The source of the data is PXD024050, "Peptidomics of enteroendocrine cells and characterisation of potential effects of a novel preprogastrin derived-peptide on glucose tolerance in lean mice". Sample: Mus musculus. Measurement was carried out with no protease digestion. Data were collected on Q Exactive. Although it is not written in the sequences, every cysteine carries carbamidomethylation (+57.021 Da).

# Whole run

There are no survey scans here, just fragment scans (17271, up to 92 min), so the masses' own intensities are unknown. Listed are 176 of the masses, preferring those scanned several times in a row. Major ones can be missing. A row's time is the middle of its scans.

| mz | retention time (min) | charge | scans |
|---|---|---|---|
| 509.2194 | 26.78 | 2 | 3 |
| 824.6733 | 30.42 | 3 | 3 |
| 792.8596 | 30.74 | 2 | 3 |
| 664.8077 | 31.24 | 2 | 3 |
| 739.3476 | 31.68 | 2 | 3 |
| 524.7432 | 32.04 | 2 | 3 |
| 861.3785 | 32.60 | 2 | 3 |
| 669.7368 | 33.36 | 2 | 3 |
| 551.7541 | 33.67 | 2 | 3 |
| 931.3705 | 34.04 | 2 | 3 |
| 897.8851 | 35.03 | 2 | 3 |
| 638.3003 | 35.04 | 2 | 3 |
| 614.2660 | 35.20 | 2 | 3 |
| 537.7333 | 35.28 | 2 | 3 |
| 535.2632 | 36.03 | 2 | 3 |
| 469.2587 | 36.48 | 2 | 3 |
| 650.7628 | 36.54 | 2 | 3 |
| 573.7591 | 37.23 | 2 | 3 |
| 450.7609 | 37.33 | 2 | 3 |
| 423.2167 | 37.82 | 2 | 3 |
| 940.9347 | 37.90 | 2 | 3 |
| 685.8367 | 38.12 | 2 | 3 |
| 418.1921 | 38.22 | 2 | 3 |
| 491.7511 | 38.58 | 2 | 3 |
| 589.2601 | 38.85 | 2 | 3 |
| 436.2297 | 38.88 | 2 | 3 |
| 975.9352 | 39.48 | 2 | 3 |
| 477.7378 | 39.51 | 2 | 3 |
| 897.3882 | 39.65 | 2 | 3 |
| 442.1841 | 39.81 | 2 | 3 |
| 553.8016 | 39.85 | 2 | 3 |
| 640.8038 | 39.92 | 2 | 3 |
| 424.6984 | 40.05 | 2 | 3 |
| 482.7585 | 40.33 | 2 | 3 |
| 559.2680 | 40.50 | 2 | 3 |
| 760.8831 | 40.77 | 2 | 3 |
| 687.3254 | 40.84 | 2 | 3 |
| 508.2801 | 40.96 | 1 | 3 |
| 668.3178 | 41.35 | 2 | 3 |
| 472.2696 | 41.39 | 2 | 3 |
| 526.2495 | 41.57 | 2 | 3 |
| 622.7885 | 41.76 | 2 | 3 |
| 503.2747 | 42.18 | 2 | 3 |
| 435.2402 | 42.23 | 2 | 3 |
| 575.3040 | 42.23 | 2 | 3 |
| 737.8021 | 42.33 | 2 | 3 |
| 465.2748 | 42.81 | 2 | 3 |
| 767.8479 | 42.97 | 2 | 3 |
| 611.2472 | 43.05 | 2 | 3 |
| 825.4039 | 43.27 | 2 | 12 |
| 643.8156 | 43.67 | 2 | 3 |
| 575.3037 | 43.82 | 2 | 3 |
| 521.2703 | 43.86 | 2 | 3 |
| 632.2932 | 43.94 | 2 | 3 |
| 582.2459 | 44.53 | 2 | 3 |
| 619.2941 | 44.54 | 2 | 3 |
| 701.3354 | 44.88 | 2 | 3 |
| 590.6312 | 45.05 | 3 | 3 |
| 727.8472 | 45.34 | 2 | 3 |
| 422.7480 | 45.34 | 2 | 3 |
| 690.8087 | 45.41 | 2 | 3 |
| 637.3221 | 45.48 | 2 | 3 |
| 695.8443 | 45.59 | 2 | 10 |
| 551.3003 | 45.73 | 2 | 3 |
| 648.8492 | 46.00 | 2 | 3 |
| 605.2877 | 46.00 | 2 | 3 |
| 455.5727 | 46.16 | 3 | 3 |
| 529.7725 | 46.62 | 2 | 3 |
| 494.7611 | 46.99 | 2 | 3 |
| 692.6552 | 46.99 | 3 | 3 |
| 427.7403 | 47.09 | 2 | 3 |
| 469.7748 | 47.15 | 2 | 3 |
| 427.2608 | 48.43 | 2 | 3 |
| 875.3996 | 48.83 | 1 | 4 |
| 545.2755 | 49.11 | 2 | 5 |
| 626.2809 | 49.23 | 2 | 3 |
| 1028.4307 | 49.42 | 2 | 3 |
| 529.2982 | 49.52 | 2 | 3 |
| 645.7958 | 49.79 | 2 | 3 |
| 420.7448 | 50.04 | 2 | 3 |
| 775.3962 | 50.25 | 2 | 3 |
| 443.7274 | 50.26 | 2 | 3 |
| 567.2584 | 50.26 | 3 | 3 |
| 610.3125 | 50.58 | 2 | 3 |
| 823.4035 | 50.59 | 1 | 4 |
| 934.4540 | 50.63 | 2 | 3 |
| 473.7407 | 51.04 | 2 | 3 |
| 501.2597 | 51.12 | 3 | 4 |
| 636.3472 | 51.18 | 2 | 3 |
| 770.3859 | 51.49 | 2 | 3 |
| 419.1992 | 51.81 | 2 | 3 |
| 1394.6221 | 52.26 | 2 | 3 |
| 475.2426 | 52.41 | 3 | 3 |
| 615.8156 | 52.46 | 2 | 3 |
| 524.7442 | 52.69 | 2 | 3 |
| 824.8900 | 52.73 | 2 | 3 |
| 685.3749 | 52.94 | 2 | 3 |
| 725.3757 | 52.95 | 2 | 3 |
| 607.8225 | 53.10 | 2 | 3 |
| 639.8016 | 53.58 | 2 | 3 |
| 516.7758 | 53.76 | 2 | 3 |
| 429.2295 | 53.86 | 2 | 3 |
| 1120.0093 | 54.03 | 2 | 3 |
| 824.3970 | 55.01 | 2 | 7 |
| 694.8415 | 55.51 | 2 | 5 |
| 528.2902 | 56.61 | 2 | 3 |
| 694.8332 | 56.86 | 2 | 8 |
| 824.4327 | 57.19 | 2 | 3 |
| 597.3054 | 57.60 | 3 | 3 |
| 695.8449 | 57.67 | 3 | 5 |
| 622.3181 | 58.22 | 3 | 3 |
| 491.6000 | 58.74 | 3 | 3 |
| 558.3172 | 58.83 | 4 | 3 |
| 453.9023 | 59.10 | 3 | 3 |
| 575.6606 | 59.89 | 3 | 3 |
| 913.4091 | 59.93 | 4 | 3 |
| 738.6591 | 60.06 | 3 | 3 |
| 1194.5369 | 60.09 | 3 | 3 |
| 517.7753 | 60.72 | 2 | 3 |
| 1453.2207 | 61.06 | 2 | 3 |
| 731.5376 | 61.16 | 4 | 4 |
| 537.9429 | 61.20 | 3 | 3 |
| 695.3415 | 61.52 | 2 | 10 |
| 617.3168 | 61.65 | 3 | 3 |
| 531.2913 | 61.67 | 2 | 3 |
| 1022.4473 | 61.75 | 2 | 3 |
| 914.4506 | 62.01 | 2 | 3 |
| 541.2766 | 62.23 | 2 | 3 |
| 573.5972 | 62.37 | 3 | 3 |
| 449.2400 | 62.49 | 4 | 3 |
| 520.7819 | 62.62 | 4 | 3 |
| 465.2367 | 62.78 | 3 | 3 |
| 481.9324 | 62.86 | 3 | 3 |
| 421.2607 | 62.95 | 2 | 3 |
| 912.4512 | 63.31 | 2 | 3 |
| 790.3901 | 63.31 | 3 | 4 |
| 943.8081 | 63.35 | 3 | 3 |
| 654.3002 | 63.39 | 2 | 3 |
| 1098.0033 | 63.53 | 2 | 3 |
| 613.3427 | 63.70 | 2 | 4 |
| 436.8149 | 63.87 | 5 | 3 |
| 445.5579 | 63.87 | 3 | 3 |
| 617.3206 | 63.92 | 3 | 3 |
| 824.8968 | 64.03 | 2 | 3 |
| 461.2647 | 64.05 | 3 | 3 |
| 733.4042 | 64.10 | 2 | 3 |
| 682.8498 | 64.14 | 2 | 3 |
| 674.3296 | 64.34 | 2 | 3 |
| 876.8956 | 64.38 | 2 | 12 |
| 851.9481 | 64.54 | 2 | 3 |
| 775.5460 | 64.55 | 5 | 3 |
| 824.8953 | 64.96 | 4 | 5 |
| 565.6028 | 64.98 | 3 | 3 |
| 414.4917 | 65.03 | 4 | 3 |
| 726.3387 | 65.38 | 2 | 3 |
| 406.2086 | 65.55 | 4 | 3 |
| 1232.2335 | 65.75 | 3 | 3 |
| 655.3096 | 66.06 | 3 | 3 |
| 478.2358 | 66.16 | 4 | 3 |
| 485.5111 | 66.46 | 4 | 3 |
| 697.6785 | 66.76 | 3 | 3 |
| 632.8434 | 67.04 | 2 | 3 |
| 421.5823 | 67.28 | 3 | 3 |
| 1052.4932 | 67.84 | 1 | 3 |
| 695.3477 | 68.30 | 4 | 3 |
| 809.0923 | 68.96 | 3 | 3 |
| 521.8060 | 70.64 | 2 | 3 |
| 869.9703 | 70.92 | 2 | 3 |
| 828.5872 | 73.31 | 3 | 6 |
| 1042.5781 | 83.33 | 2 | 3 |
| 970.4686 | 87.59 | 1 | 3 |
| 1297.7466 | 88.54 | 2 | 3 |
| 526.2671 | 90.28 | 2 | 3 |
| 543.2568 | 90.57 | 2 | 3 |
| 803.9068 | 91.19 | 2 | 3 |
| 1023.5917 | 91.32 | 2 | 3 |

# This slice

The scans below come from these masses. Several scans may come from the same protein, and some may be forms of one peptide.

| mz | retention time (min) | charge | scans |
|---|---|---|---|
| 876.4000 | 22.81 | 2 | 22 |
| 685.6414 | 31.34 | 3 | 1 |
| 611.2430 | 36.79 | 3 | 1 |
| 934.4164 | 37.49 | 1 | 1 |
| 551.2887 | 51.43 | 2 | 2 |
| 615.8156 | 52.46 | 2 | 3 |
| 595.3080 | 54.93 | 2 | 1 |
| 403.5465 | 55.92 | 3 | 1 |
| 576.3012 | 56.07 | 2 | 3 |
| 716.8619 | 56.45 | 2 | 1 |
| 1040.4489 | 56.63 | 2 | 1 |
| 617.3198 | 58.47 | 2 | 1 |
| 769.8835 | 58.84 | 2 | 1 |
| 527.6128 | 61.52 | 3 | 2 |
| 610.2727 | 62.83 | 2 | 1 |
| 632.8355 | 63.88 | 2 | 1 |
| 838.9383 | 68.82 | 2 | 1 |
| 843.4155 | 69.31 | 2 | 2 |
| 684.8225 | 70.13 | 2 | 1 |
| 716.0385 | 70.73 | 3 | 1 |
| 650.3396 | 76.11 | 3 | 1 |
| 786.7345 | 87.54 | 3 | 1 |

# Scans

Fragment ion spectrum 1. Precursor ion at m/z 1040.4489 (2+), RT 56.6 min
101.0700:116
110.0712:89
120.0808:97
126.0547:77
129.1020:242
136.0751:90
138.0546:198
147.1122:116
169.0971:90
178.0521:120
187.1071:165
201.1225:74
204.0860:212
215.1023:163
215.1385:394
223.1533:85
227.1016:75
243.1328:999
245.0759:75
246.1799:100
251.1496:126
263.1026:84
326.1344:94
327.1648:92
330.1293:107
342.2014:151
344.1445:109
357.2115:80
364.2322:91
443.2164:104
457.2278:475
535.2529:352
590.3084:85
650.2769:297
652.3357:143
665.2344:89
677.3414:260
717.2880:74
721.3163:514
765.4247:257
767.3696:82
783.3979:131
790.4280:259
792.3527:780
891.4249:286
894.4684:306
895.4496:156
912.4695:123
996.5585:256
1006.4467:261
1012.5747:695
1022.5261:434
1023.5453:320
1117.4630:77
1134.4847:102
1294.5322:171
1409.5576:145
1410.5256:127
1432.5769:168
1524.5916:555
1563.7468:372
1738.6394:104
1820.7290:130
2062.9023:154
Marked peaks: y1 +K = 147.1122, y2 +V = 246.1799, y4 +CE = 535.2529, y5 +D = 650.2769, y6 +A = 721.3163, y7 +A = 792.3527, y8 +V = 891.4249, y9 +D = 1006.4467, y11 +CQ = 1294.5322, y12 +D = 1409.5576, y13 +D = 1524.5916, b2 +LE = 243.1328, b3 +V = 342.2014, b4 +D = 457.2278, y1-H2O = 129.1020, y3-H2O = 357.2115, y16-NH3 = 1820.7290, a2 = 215.1385, int VD-CO = 187.1071, int VD = 215.1023, int EVD-H2O = 326.1344, int DVD = 330.1293, int EVD = 344.1445, immonium Q = 101.0700
ID: LEVDVDDCQDVAADCEVK
Match probability: 0.99

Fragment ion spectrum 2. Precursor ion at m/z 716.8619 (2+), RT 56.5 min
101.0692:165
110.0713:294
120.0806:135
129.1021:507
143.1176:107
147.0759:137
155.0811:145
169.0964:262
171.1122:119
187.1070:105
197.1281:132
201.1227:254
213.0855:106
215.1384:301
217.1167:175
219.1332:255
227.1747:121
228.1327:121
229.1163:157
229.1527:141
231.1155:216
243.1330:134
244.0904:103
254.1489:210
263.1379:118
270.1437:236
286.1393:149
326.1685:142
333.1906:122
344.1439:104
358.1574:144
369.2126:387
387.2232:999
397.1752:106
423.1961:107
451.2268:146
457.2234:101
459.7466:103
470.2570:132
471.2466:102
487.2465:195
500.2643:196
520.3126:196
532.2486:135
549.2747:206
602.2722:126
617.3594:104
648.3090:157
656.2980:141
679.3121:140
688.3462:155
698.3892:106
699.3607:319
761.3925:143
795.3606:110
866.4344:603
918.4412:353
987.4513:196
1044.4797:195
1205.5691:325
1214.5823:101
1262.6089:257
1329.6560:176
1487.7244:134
Marked peaks: y2 +LS = 219.1332, y6 = 656.2980, y8 +PI = 866.4344, y13 = 1262.6089, y14 2+ +L = 688.3462, b2 +GL = 171.1122, b3 +G = 228.1327, b13 = 1214.5823, y2-H2O = 201.1227, b7-H2O = 549.2747, a2 = 143.1176, int PID = 326.1685, int PIDANH = 648.3090, immonium Q = 101.0692, immonium H = 110.0713
ID: GLGPGGQPIDANHLS
Match probability: 0.90

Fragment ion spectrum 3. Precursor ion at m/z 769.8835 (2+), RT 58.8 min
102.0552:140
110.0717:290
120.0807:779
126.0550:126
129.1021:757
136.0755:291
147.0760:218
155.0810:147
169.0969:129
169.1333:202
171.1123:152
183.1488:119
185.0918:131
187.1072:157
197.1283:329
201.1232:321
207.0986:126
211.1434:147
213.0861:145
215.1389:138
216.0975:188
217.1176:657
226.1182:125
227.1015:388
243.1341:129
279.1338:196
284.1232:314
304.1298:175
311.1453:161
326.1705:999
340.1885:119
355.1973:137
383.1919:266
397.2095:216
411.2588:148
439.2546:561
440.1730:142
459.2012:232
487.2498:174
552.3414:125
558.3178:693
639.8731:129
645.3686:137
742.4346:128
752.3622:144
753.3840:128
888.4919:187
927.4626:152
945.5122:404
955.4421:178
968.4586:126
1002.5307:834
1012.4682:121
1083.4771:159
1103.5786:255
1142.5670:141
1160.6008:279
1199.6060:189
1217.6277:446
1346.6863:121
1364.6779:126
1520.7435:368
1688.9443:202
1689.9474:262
Marked peaks: y7 = 645.3686, y10 +GSV = 888.4919, y11 +G = 945.5122, y12 +G = 1002.5307, y13 +T = 1103.5786, y14 +G = 1160.6008, y15 +G = 1217.6277, y15-H2O = 1199.6060, y16-H2O = 1346.6863, b3-H2O = 304.1298, a2 = 147.0760, int GGT = 216.0975, immonium F = 120.0807
ID: SSFGGTGGGSVRIGSGGV
Match probability: 0.90

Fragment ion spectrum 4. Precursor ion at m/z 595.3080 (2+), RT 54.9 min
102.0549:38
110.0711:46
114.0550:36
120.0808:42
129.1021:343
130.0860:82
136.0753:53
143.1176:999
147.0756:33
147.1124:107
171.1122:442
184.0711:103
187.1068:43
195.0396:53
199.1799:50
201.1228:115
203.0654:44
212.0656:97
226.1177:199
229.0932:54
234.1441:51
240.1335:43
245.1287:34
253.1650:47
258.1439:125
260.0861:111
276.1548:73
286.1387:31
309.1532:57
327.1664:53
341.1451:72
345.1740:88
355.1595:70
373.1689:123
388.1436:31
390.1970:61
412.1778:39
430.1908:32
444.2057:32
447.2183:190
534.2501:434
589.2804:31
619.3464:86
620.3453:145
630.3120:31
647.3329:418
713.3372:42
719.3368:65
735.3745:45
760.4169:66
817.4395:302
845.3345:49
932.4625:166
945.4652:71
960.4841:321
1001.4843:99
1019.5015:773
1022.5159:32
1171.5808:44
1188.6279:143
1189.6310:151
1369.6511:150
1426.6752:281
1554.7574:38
Marked peaks: y1 +K = 147.1124, y2 +E = 276.1548, y3 +N = 390.1970, y4 +G = 447.2183, y5 +S = 534.2501, y6 +L = 647.3329, y7 +L = 760.4169, y8 +G = 817.4395, y9 +D = 932.4625, y10 +S = 1019.5015, b2 +AV = 171.1122, b3 +S = 258.1439, b4 +D = 373.1689, b5 +G = 430.1908, y1-H2O = 129.1021, y1-NH3 = 130.0860, y6-NH3 = 630.3120, y10-H2O = 1001.4843, b3-H2O = 240.1335, b4-H2O = 355.1595, b5-H2O = 412.1778, a2 = 143.1176, a4 = 345.1740, int VS = 187.1068, int LS = 201.1228, int SD = 203.0654, int SDG = 260.0861, int DGL = 286.1387, int SGNE = 388.1436, immonium E = 102.0549
ID: AVSDGLLSGNEK
Match probability: 0.99

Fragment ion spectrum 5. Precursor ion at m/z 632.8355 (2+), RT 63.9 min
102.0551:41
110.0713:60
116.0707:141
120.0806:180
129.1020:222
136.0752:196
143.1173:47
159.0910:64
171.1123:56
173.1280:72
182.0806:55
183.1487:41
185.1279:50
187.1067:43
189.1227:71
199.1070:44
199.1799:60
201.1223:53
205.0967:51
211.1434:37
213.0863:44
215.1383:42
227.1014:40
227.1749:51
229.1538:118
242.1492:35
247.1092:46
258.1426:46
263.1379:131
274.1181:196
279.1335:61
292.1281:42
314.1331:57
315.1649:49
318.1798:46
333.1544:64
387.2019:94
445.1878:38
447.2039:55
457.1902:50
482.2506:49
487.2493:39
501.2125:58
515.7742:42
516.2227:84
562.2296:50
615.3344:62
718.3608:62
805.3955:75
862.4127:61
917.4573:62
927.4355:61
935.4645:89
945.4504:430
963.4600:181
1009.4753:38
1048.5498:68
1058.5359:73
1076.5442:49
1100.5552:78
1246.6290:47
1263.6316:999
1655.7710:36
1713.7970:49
Marked peaks: y2 +AV = 189.1227, b8 = 718.3608, b9 +S = 805.3955, b10 +G = 862.4127, b11 +T = 963.4600, b12 +L = 1076.5442, y2-H2O = 171.1123, b11-H2O = 945.4504, b12-H2O = 1058.5359, a11 = 935.4645, a12 = 1048.5498, int GSF-H2O = 274.1181, int GSF = 292.1281, immonium F = 120.0806
ID: GGVRGGSFSGTLAV
Match probability: 0.90

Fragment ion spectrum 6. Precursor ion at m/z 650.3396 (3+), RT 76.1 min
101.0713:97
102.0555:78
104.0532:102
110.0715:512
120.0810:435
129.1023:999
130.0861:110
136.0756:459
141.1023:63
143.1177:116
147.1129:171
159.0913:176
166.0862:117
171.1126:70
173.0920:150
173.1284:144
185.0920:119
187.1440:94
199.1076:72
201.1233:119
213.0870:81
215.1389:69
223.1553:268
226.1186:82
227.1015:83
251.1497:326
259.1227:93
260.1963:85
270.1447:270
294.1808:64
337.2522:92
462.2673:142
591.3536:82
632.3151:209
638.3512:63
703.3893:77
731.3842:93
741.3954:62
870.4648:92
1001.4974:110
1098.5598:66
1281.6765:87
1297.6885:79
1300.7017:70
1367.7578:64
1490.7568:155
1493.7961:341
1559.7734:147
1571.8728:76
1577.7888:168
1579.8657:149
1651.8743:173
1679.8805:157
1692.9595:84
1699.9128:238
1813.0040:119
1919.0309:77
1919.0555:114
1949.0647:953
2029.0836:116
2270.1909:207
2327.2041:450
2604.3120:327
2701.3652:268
Marked peaks: y2 +PG = 173.0920, y3 +P = 270.1447, b2 +HI = 251.1497, b5 +HLH = 638.3512, b13 = 1493.7961, b14 +W = 1679.8805, a2 = 223.1553, a14 = 1651.8743, immonium Q = 101.0713, immonium M = 104.0532, immonium H = 110.0715, immonium W = 159.0913
ID: HIHLHVLGGRQMNWPPG
Match probability: 0.90

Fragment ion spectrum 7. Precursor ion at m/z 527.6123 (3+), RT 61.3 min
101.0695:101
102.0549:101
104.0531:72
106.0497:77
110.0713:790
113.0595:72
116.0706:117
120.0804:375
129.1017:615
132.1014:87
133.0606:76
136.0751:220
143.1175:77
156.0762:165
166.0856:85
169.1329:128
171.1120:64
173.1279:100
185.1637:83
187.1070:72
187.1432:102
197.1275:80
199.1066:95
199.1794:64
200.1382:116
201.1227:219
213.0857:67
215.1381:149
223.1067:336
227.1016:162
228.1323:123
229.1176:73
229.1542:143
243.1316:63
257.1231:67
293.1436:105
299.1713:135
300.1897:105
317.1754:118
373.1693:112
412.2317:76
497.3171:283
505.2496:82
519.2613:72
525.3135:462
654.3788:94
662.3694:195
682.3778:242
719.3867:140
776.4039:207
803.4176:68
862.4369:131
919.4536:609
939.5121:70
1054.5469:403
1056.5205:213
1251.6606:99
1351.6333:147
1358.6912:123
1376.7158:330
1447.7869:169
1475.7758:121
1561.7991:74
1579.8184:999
Marked peaks: y1 +S = 106.0497, y10 = 862.4369, y11 +G = 919.4536, y12 +H = 1056.5205, b4 = 412.2317, b5 +I = 525.3135, b6 +H = 662.3694, b7 +G = 719.3867, b8 +G = 776.4039, b15 = 1376.7158, b16 +V = 1475.7758, y2-H2O = 187.1070, b15-H2O = 1358.6912, a5 = 497.3171, a16 = 1447.7869, immonium H = 110.0713
ID: RAPSIHGGSGGRGVSVS
Match probability: 0.90

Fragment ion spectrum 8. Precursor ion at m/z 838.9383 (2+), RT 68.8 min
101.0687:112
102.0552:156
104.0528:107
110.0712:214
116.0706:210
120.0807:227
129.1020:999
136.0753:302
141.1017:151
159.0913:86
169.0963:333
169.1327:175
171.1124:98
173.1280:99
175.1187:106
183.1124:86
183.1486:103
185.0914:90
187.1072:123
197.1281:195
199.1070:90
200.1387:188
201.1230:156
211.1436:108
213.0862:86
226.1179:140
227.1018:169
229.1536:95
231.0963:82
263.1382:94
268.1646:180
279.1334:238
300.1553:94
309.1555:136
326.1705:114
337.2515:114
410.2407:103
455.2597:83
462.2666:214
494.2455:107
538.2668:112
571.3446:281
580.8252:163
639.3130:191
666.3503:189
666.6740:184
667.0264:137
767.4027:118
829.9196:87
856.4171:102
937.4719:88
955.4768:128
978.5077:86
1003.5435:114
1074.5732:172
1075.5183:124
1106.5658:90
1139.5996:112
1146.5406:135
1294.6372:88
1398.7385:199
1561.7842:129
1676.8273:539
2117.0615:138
Marked peaks: y1 +P = 116.0706, y2 +Y = 279.1334, y4 +KM = 538.2668, b2 +AP = 169.0963, b3 +V = 268.1646, b11 = 856.4171, b12 +V = 955.4768, b14 +LA = 1139.5996, b16 +KM = 1398.7385, b17 +Y = 1561.7842, b12-H2O = 937.4719, a2 = 141.1017, precursor-H2O 2+ = 829.9196, immonium M = 104.0528, immonium Y = 136.0753
ID: APVSTGAGGGTVLAKMYP
Match probability: 0.90

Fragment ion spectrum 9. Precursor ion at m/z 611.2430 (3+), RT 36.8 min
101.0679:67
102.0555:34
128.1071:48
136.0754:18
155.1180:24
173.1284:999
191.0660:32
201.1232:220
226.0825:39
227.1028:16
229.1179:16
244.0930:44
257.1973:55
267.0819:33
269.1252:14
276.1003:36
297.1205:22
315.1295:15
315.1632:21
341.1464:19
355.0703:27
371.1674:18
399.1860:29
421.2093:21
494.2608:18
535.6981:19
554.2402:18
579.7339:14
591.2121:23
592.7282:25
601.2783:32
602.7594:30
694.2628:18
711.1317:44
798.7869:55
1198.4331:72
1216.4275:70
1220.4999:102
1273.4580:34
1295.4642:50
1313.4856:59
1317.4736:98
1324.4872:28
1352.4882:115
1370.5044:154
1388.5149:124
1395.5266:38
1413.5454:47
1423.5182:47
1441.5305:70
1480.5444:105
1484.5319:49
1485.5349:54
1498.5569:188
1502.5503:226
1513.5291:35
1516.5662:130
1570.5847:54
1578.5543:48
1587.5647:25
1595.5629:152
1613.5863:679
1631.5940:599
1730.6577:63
Marked peaks: -
ID: no reliable match

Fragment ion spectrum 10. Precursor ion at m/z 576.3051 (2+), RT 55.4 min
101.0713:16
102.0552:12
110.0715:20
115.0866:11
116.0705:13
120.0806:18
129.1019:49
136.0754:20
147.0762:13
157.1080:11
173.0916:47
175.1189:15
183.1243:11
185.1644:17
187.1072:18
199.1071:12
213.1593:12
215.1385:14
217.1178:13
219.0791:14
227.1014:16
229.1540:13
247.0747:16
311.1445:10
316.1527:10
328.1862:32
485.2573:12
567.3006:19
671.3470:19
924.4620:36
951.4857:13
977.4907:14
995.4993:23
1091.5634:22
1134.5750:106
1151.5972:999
Marked peaks: y1 +R = 175.1189, y10 = 924.4620, y11 +A = 995.4993, b11 = 977.4907, y1-H2O = 157.1080, precursor-H2O 2+ = 567.3006, precursor = 1151.5972, immonium H = 110.0715
ID: RAPSIHGGSGGR
Match probability: 0.90

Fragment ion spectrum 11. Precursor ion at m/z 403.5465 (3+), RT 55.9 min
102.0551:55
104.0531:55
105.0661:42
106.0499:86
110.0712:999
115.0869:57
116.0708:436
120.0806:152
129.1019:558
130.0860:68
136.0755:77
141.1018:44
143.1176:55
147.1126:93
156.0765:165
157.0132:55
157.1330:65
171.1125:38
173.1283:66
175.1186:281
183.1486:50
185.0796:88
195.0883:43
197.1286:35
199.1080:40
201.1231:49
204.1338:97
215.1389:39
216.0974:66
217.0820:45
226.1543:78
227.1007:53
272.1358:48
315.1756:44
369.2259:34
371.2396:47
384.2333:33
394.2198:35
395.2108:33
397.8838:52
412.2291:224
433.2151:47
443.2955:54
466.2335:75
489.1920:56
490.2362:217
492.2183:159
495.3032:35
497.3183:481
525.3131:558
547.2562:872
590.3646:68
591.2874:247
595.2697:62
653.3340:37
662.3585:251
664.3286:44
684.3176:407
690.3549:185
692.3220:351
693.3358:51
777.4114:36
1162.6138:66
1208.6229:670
Compared with scan 7, this peptide measures about 372.20 Da lighter. The peaks in common include scan 7's b4 and b5. Shifted by that mass: that scan's y10 to 490.2362 (y6 here), y11 to 547.2562 (y7 here), y12 to 684.3176 (y8 here).
Marked peaks: y5 = 433.2151, y6 +G = 490.2362, y7 +G = 547.2562, y8 +H = 684.3176, b4 = 412.2291, b5 +I = 525.3131, y3-NH3 = 272.1358, b4-H2O = 394.2198, a4 = 384.2333, a5 = 497.3183, precursor = 1208.6229, immonium H = 110.0712
ID: RAPSIHGGSGGRG
Match probability: 0.90

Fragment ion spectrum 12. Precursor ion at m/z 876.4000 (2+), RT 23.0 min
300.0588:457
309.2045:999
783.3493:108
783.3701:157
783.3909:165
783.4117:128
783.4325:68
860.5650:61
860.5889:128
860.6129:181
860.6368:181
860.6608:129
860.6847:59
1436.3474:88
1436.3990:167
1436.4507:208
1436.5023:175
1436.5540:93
Marked peaks: y7 = 783.3493, b8 = 783.3701
ID: FLGDAAAHWYGGAEMR
Match probability: 0.60

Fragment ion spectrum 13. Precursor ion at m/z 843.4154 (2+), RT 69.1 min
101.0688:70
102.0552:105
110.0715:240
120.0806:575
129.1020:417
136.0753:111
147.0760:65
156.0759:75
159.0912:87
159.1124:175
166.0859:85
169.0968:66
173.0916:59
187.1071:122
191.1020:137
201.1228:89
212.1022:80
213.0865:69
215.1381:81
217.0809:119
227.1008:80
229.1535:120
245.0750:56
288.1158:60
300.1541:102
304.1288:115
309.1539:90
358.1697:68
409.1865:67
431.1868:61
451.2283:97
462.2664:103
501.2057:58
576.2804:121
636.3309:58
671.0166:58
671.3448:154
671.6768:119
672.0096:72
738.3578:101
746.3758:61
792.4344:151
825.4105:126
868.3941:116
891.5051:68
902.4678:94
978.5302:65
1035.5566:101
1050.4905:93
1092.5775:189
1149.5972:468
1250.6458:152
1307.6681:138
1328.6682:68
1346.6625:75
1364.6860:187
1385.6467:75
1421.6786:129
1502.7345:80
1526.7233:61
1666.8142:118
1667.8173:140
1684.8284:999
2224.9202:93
Relative to scan 3, the neutral mass is about 147.06 Da heavier. Moved by the same mass: that scan's y7 to 792.4344 (y8 here), y10 to 1035.5566 (y11 here), y11 to 1092.5775 (y12 here), y12 to 1149.5972 (y13 here), y13 to 1250.6458 (y14 here).
Marked peaks: y1 +F = 166.0859, y7 = 636.3309, y8 +R = 792.4344, y9 +V = 891.5051, y10 +S = 978.5302, y11 +G = 1035.5566, y12 +G = 1092.5775, y13 +G = 1149.5972, y14 +T = 1250.6458, y15 +G = 1307.6681, y16 +G = 1364.6860, b12 = 1050.4905, b17 = 1421.6786, b3-H2O = 304.1288, b18-H2O = 1502.7345, a2 = 147.0760, immonium F = 120.0806
ID: SSFGGTGGGSVRIGSGGVF
Match probability: 0.99

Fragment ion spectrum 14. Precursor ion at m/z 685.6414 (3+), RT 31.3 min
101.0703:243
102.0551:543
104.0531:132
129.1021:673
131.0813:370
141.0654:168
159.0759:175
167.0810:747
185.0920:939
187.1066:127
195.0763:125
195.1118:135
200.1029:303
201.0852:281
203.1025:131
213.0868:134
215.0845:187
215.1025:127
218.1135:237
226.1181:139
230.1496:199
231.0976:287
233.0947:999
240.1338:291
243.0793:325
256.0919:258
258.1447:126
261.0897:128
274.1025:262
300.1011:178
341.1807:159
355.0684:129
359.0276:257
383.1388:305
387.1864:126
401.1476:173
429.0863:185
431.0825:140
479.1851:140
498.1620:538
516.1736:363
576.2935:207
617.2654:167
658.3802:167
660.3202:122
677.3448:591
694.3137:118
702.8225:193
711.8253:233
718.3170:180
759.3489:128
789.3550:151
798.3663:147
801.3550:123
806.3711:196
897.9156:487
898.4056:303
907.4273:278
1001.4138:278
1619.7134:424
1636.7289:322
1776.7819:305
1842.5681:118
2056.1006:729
Marked peaks: y2 +QA = 218.1135, y5 +KTE = 576.2935, y6 +T = 677.3448, y7 +E = 806.3711, y8 +T = 907.4273, y12 2+ = 711.8253, y14 +DV = 1636.7289, y16 2+ +GT = 897.9156, b2 +EM = 261.0897, y2-H2O = 200.1029, y2-NH3 = 201.0852, y6-NH3 = 660.3202, y7-NH3 = 789.3550, y12-H2O 2+ = 702.8225, y14-NH3 = 1619.7134, y16-H2O = 1776.7819, b2-H2O = 243.0793, b3-H2O = 300.1011, b4-H2O = 401.1476, b5-H2O = 516.1736, b9-H2O = 1001.4138, a1 = 102.0551, a2 = 233.0947, int GTD-H2O = 256.0919, int GTD = 274.1025, int EKE = 387.1864, immonium Q = 101.0703, immonium M = 104.0531
ID: EMGTDVEKEETETKTEQA
Match probability: 0.90

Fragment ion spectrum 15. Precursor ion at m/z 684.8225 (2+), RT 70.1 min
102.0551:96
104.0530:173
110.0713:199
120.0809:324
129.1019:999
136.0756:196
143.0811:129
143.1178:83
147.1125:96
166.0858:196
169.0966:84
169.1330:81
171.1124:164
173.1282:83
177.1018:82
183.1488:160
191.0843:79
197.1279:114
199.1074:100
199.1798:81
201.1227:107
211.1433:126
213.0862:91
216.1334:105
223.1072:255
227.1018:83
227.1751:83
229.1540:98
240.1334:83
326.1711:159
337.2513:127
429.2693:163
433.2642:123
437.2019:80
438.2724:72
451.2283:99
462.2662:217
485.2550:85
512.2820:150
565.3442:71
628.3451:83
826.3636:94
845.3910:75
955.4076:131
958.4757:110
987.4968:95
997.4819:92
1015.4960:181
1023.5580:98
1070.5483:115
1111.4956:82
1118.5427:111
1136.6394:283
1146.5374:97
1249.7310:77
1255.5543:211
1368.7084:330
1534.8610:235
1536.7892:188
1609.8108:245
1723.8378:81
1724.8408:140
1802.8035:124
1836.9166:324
Marked peaks: y1 +F = 166.0858, y2 +G = 223.1072, y8 = 826.3636, y9 +E = 955.4076, y11 +GV = 1111.4956, y13 +GS = 1255.5543, b2 +IG = 171.1124, b10 = 958.4757, b11 +G = 1015.4960, b12 +M = 1146.5374, b3-H2O = 240.1334, b11-H2O = 997.4819, a2 = 143.1178, a11 = 987.4968, a12 = 1118.5427, immonium E = 102.0551, immonium M = 104.0530, immonium F = 120.0809
ID: IGSGVERMGAGMGF
Match probability: 0.99

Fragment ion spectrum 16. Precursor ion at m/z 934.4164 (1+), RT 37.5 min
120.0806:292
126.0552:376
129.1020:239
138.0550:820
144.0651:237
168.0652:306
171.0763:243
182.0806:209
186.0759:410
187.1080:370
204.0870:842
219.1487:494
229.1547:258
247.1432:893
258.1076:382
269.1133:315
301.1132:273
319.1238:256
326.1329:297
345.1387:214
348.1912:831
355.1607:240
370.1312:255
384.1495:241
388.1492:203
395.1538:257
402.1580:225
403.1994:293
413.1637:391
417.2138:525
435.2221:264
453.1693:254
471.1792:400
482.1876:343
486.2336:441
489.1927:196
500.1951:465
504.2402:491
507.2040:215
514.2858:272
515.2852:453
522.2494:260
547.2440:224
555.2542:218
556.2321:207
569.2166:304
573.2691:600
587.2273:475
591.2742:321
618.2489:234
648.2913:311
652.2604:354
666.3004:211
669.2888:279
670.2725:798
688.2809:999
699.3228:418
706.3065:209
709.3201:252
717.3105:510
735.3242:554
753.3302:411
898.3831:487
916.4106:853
Marked peaks: y1 +Y = 182.0806, y2 +S = 269.1133, y3 +G = 326.1329, y4 +S = 413.1637, y5 +S = 500.1951, y6 +S = 587.2273, y7 +T = 688.2809, b2 +FV = 247.1432, b3 +T = 348.1912, b4 +S = 435.2221, b5 +S = 522.2494, b7 +SG = 666.3004, b8 +S = 753.3302, y4-H2O = 395.1538, y5-H2O = 482.1876, y6-H2O = 569.2166, y7-H2O = 670.2725, b4-H2O = 417.2138, b5-H2O = 504.2402, b6-H2O = 591.2742, b7-H2O = 648.2913, b8-H2O = 735.3242, a2 = 219.1487, precursor-H2O = 916.4106, int SSSG = 319.1238, immonium F = 120.0806
ID: FVTSSSGSY
Match probability: 0.99

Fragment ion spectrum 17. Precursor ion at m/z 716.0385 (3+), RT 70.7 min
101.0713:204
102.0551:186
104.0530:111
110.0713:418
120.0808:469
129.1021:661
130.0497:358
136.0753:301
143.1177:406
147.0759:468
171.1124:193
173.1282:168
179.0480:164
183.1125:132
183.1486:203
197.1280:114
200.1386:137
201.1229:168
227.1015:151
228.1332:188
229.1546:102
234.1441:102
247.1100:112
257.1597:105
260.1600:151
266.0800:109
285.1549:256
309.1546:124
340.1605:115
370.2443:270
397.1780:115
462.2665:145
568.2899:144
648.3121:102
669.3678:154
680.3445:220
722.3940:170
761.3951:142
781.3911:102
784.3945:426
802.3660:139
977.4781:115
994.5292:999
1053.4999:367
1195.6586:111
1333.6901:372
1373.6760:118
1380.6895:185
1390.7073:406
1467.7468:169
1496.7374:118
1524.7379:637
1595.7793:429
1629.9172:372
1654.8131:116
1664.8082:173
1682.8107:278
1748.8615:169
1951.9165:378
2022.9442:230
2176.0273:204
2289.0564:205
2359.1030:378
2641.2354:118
Marked peaks: y2 +SK = 234.1441, y6 = 669.3678, y7 +D = 784.3945, y9 +PI = 994.5292, y13 = 1333.6901, y14 +G = 1390.7073, y18 = 1748.8615, b2 +GL = 171.1124, b3 +G = 228.1332, b4 +G = 285.1549, y1-H2O = 129.1021, y14-NH3 = 1373.6760, b7-H2O = 568.2899, a2 = 143.1177, a3 = 200.1386, a4 = 257.1597, int PGGQ = 340.1605, int PIDANH = 648.3121, immonium Q = 101.0713, immonium M = 104.0530, immonium H = 110.0713
ID: GLGGIGMGLGPGGQPIDANHLSK
Match probability: 0.90

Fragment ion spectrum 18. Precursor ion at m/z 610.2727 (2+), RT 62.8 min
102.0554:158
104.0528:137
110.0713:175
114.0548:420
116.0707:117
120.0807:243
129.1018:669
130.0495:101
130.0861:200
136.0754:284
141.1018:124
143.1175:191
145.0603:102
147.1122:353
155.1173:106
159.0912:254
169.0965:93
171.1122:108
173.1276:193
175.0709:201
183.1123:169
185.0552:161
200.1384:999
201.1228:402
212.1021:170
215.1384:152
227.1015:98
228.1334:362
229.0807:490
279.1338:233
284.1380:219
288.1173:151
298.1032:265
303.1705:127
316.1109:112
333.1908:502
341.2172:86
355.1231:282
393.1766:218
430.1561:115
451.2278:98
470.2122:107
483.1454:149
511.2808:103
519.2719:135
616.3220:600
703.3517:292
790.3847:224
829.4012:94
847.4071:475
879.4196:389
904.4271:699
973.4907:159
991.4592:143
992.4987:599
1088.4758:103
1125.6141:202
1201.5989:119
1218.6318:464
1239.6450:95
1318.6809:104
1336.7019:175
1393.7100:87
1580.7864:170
Marked peaks: y1 +K = 147.1122, y2 +W = 333.1908, y3 +W = 519.2719, y4 +P = 616.3220, y5 +S = 703.3517, y6 +S = 790.3847, y7 +G = 847.4071, y8 +G = 904.4271, y9 +S = 991.4592, b1 +[+42.0106]-A = 114.0548, b2 +D = 229.0807, b3 +S = 316.1109, b5 +GG = 430.1561, y1-H2O = 129.1018, y1-NH3 = 130.0861, y7-H2O = 829.4012, y10-H2O = 1088.4758, b3-H2O = 298.1032, b4-H2O = 355.1231, a3 = 288.1173, immonium W = 159.0912
ID: [+42.0106]-ADSGGSSPWWK
Match probability: 0.99

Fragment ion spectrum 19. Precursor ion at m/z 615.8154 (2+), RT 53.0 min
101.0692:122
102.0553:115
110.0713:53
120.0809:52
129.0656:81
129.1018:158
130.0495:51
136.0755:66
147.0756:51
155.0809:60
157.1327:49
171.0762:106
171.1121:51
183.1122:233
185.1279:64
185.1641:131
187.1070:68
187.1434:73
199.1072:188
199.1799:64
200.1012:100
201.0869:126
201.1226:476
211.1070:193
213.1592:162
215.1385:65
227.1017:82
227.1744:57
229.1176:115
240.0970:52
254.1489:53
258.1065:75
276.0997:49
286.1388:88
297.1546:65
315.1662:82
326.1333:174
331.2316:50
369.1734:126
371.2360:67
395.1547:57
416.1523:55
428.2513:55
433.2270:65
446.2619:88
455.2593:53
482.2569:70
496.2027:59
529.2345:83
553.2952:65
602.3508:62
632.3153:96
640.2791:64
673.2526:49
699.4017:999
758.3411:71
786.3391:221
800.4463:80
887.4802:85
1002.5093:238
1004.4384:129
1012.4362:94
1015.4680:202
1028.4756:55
Marked peaks: y3 +LAK = 331.2316, y4 +D = 446.2619, y6 +GV = 602.3508, y7 +P = 699.4017, y8 +T = 800.4463, y9 +S = 887.4802, y10 +D = 1002.5093, b2 +EV = 229.1176, y1-H2O = 129.1018, y4-H2O = 428.2513, b2-H2O = 211.1070, b3-H2O = 326.1333, a1 = 102.0553, a2 = 201.1226, int PGV = 254.1489, int STP = 286.1388, int PGVD = 369.1734, int PGVDL = 482.2569, int PGVDLA = 553.2952
ID: EVDSTPGVDLAK
Match probability: 0.99

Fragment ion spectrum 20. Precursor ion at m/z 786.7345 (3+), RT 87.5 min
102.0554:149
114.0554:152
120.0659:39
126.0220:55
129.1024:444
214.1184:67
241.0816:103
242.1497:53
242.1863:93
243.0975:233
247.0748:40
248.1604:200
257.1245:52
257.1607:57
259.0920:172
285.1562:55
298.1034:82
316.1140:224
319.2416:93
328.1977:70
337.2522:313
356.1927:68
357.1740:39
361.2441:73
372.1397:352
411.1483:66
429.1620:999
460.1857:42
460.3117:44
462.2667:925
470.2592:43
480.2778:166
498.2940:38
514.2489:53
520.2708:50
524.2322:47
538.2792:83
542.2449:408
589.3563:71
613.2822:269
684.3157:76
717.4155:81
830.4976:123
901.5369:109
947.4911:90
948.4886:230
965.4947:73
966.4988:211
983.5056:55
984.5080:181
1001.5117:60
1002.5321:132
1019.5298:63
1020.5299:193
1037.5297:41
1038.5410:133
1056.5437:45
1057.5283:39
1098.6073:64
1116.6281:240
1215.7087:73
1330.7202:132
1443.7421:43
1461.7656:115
Marked peaks: y1 +T = 120.0659, y2 +K = 248.1604, y3 +L = 361.2441, y4 +V = 460.3117, y5 +E = 589.3563, y6 +Q = 717.4155, y7 +L = 830.4976, y8 +A = 901.5369, y10 +NT = 1116.6281, y12 +DV = 1330.7202, y13 +M = 1461.7656, b1 +[+42.0106]-A = 114.0554, b2 +E = 243.0975, b3 +E = 372.1397, b4 +G = 429.1620, b5 +I = 542.2449, b6 +A = 613.2822, b7 +A = 684.3157, y1-H2O = 102.0554, y10-H2O = 1098.6073, y13-H2O = 1443.7421, b4-H2O = 411.1483, b5-H2O = 524.2322, a5 = 514.2489, int VN = 214.1184, int EE-H2O = 241.0816, int LQ = 242.1497, int LK = 242.1863, int MD = 247.0748, int AAGG = 257.1245, int EE = 259.0920, int AGGV = 285.1562, int EEG-H2O = 298.1034, int EEG = 316.1140, int QEV = 357.1740, int MDVN = 460.1857, int LQEV = 470.2592
ID: [+42.0106]-AEEGIAAGGVMDVNTALQEVLKT
Match probability: 0.99

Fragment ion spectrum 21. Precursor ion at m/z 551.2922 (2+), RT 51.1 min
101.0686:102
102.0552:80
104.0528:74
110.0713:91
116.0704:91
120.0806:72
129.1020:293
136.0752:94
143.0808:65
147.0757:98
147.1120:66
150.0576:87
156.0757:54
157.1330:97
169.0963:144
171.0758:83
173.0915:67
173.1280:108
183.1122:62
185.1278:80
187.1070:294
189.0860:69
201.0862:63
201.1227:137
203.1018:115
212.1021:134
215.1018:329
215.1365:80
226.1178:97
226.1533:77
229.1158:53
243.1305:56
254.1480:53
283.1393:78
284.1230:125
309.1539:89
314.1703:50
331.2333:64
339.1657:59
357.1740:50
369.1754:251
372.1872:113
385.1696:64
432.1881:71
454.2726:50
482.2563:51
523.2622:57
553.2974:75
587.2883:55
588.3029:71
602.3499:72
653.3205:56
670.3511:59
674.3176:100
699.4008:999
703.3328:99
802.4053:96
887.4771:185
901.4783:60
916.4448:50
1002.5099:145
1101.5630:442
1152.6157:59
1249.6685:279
Against scan 19, the neutral mass is about 129.05 Da lighter. The peaks in common include that scan's y3, y6, y7, y9 and y10.
Marked peaks: y1 +K = 147.1120, y3 +LA = 331.2333, y6 +GVD = 602.3499, y7 +P = 699.4008, y9 +ST = 887.4771, y10 +D = 1002.5099, b2 +VD = 215.1018, y1-H2O = 129.1020, y2-NH3 = 201.1227, b3-H2O = 284.1230, b4-H2O = 385.1696, a2 = 187.1070, int PGV = 254.1480, int PGVD = 369.1754, int PGVDL = 482.2563, int PGVDLA = 553.2974
ID: VDSTPGVDLAK
Match probability: 0.99

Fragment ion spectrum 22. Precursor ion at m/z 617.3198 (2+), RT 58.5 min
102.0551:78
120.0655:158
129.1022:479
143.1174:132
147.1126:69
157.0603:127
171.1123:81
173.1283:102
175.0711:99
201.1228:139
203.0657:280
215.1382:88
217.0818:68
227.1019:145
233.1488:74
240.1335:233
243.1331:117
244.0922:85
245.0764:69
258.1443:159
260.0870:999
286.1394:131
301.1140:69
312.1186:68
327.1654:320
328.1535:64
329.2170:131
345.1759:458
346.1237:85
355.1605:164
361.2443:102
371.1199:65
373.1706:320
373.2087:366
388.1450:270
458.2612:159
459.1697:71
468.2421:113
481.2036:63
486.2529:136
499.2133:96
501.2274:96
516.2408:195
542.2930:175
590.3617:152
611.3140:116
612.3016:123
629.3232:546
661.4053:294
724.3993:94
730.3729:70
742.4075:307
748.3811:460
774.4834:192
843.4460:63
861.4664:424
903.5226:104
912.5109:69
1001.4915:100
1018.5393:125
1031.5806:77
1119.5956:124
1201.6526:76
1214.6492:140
Marked peaks: y1 +T = 120.0655, y2 +I = 233.1488, y3 +K = 361.2443, y7 = 748.3811, y8 +L = 861.4664, b2 +SD = 203.0657, b3 +G = 260.0870, b4 +L = 373.1706, b5 +L = 486.2529, b10 = 1001.4915, y1-H2O = 102.0551, y2-H2O = 215.1382, y7-H2O = 730.3729, b4-H2O = 355.1605, b5-H2O = 468.2421, b7-H2O = 612.3016, a2 = 175.0711, a4 = 345.1759, a5 = 458.2612, int LSG-H2O = 240.1335, int LSG = 258.1443, int DGL = 286.1394, int GNE = 301.1140, int SGNE = 388.1450
ID: SDGLLSGNEKIT
Match probability: 0.99

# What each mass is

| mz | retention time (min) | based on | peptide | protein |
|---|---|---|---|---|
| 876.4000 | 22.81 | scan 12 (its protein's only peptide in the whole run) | FLGDAAAHWYGGAEMR (uncertain) | Myorg, if the peptide is right (rests on one peptide) |
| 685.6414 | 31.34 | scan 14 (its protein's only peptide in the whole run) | EMGTDVEKEETETKTEQA | Akap12 (rests on one peptide) |
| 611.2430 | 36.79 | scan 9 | unknown | - |
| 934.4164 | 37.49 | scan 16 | FVTSSSGSY | Krt19 (or a close relative) |
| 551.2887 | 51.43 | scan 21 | VDSTPGVDLAK | Krt19 (or a close relative) |
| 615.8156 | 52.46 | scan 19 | EVDSTPGVDLAK | Krt19 (or a close relative) |
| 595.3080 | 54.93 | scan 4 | AVSDGLLSGNEK | Krt19 (or a close relative) |
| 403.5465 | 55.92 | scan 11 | RAPSIHGGSGGRG | Krt19 (or a close relative) |
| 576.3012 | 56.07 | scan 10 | RAPSIHGGSGGR | Krt19 (or a close relative) |
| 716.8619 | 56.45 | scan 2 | GLGPGGQPIDANHLS | Hnrnpm |
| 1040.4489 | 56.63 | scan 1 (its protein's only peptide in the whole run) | LEVDVDDCQDVAADCEVK | Txn (rests on one peptide) |
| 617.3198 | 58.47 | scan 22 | SDGLLSGNEKIT | Krt19 (or a close relative) |
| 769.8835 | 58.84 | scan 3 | SSFGGTGGGSVRIGSGGV | Krt19 (or a close relative) |
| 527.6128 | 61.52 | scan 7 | RAPSIHGGSGGRGVSVS | Krt19 (or a close relative) |
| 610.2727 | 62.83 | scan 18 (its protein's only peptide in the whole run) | [+42.0106]-ADSGGSSPWWK | Prr15 (rests on one peptide) |
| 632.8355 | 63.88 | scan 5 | GGVRGGSFSGTLAV | Krt19 (or a close relative) |
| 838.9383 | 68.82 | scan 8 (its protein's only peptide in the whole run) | APVSTGAGGGTVLAKMYP | Grp (rests on one peptide) |
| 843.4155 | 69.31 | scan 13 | SSFGGTGGGSVRIGSGGVF | Krt19 (or a close relative) |
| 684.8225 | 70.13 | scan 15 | IGSGVERMGAGMGF | Hnrnpm |
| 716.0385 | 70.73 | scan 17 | GLGGIGMGLGPGGQPIDANHLSK | Hnrnpm |
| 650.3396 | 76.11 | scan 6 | HIHLHVLGGRQMNWPPG | Hint1 |
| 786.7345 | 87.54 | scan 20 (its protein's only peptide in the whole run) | [+42.0106]-AEEGIAAGGVMDVNTALQEVLKT | Rps12 (rests on one peptide) |

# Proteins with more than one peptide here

- Scans 2, 15 and 17: 3 peptides of Heterogeneous nuclear ribonucleoprotein M (Hnrnpm, Q9D0E1). These scans cover residues 299-321 and 478-491 of its 729 residues.
- Scans 3, 4, 5, 7, 10, 11, 13, 16, 19, 21 and 22: 11 peptides of Keratin, type I cytoskeletal 19 (Krt19, P19001). These scans cover residues 13-48, 52-86 and 239-250 of its 403 residues.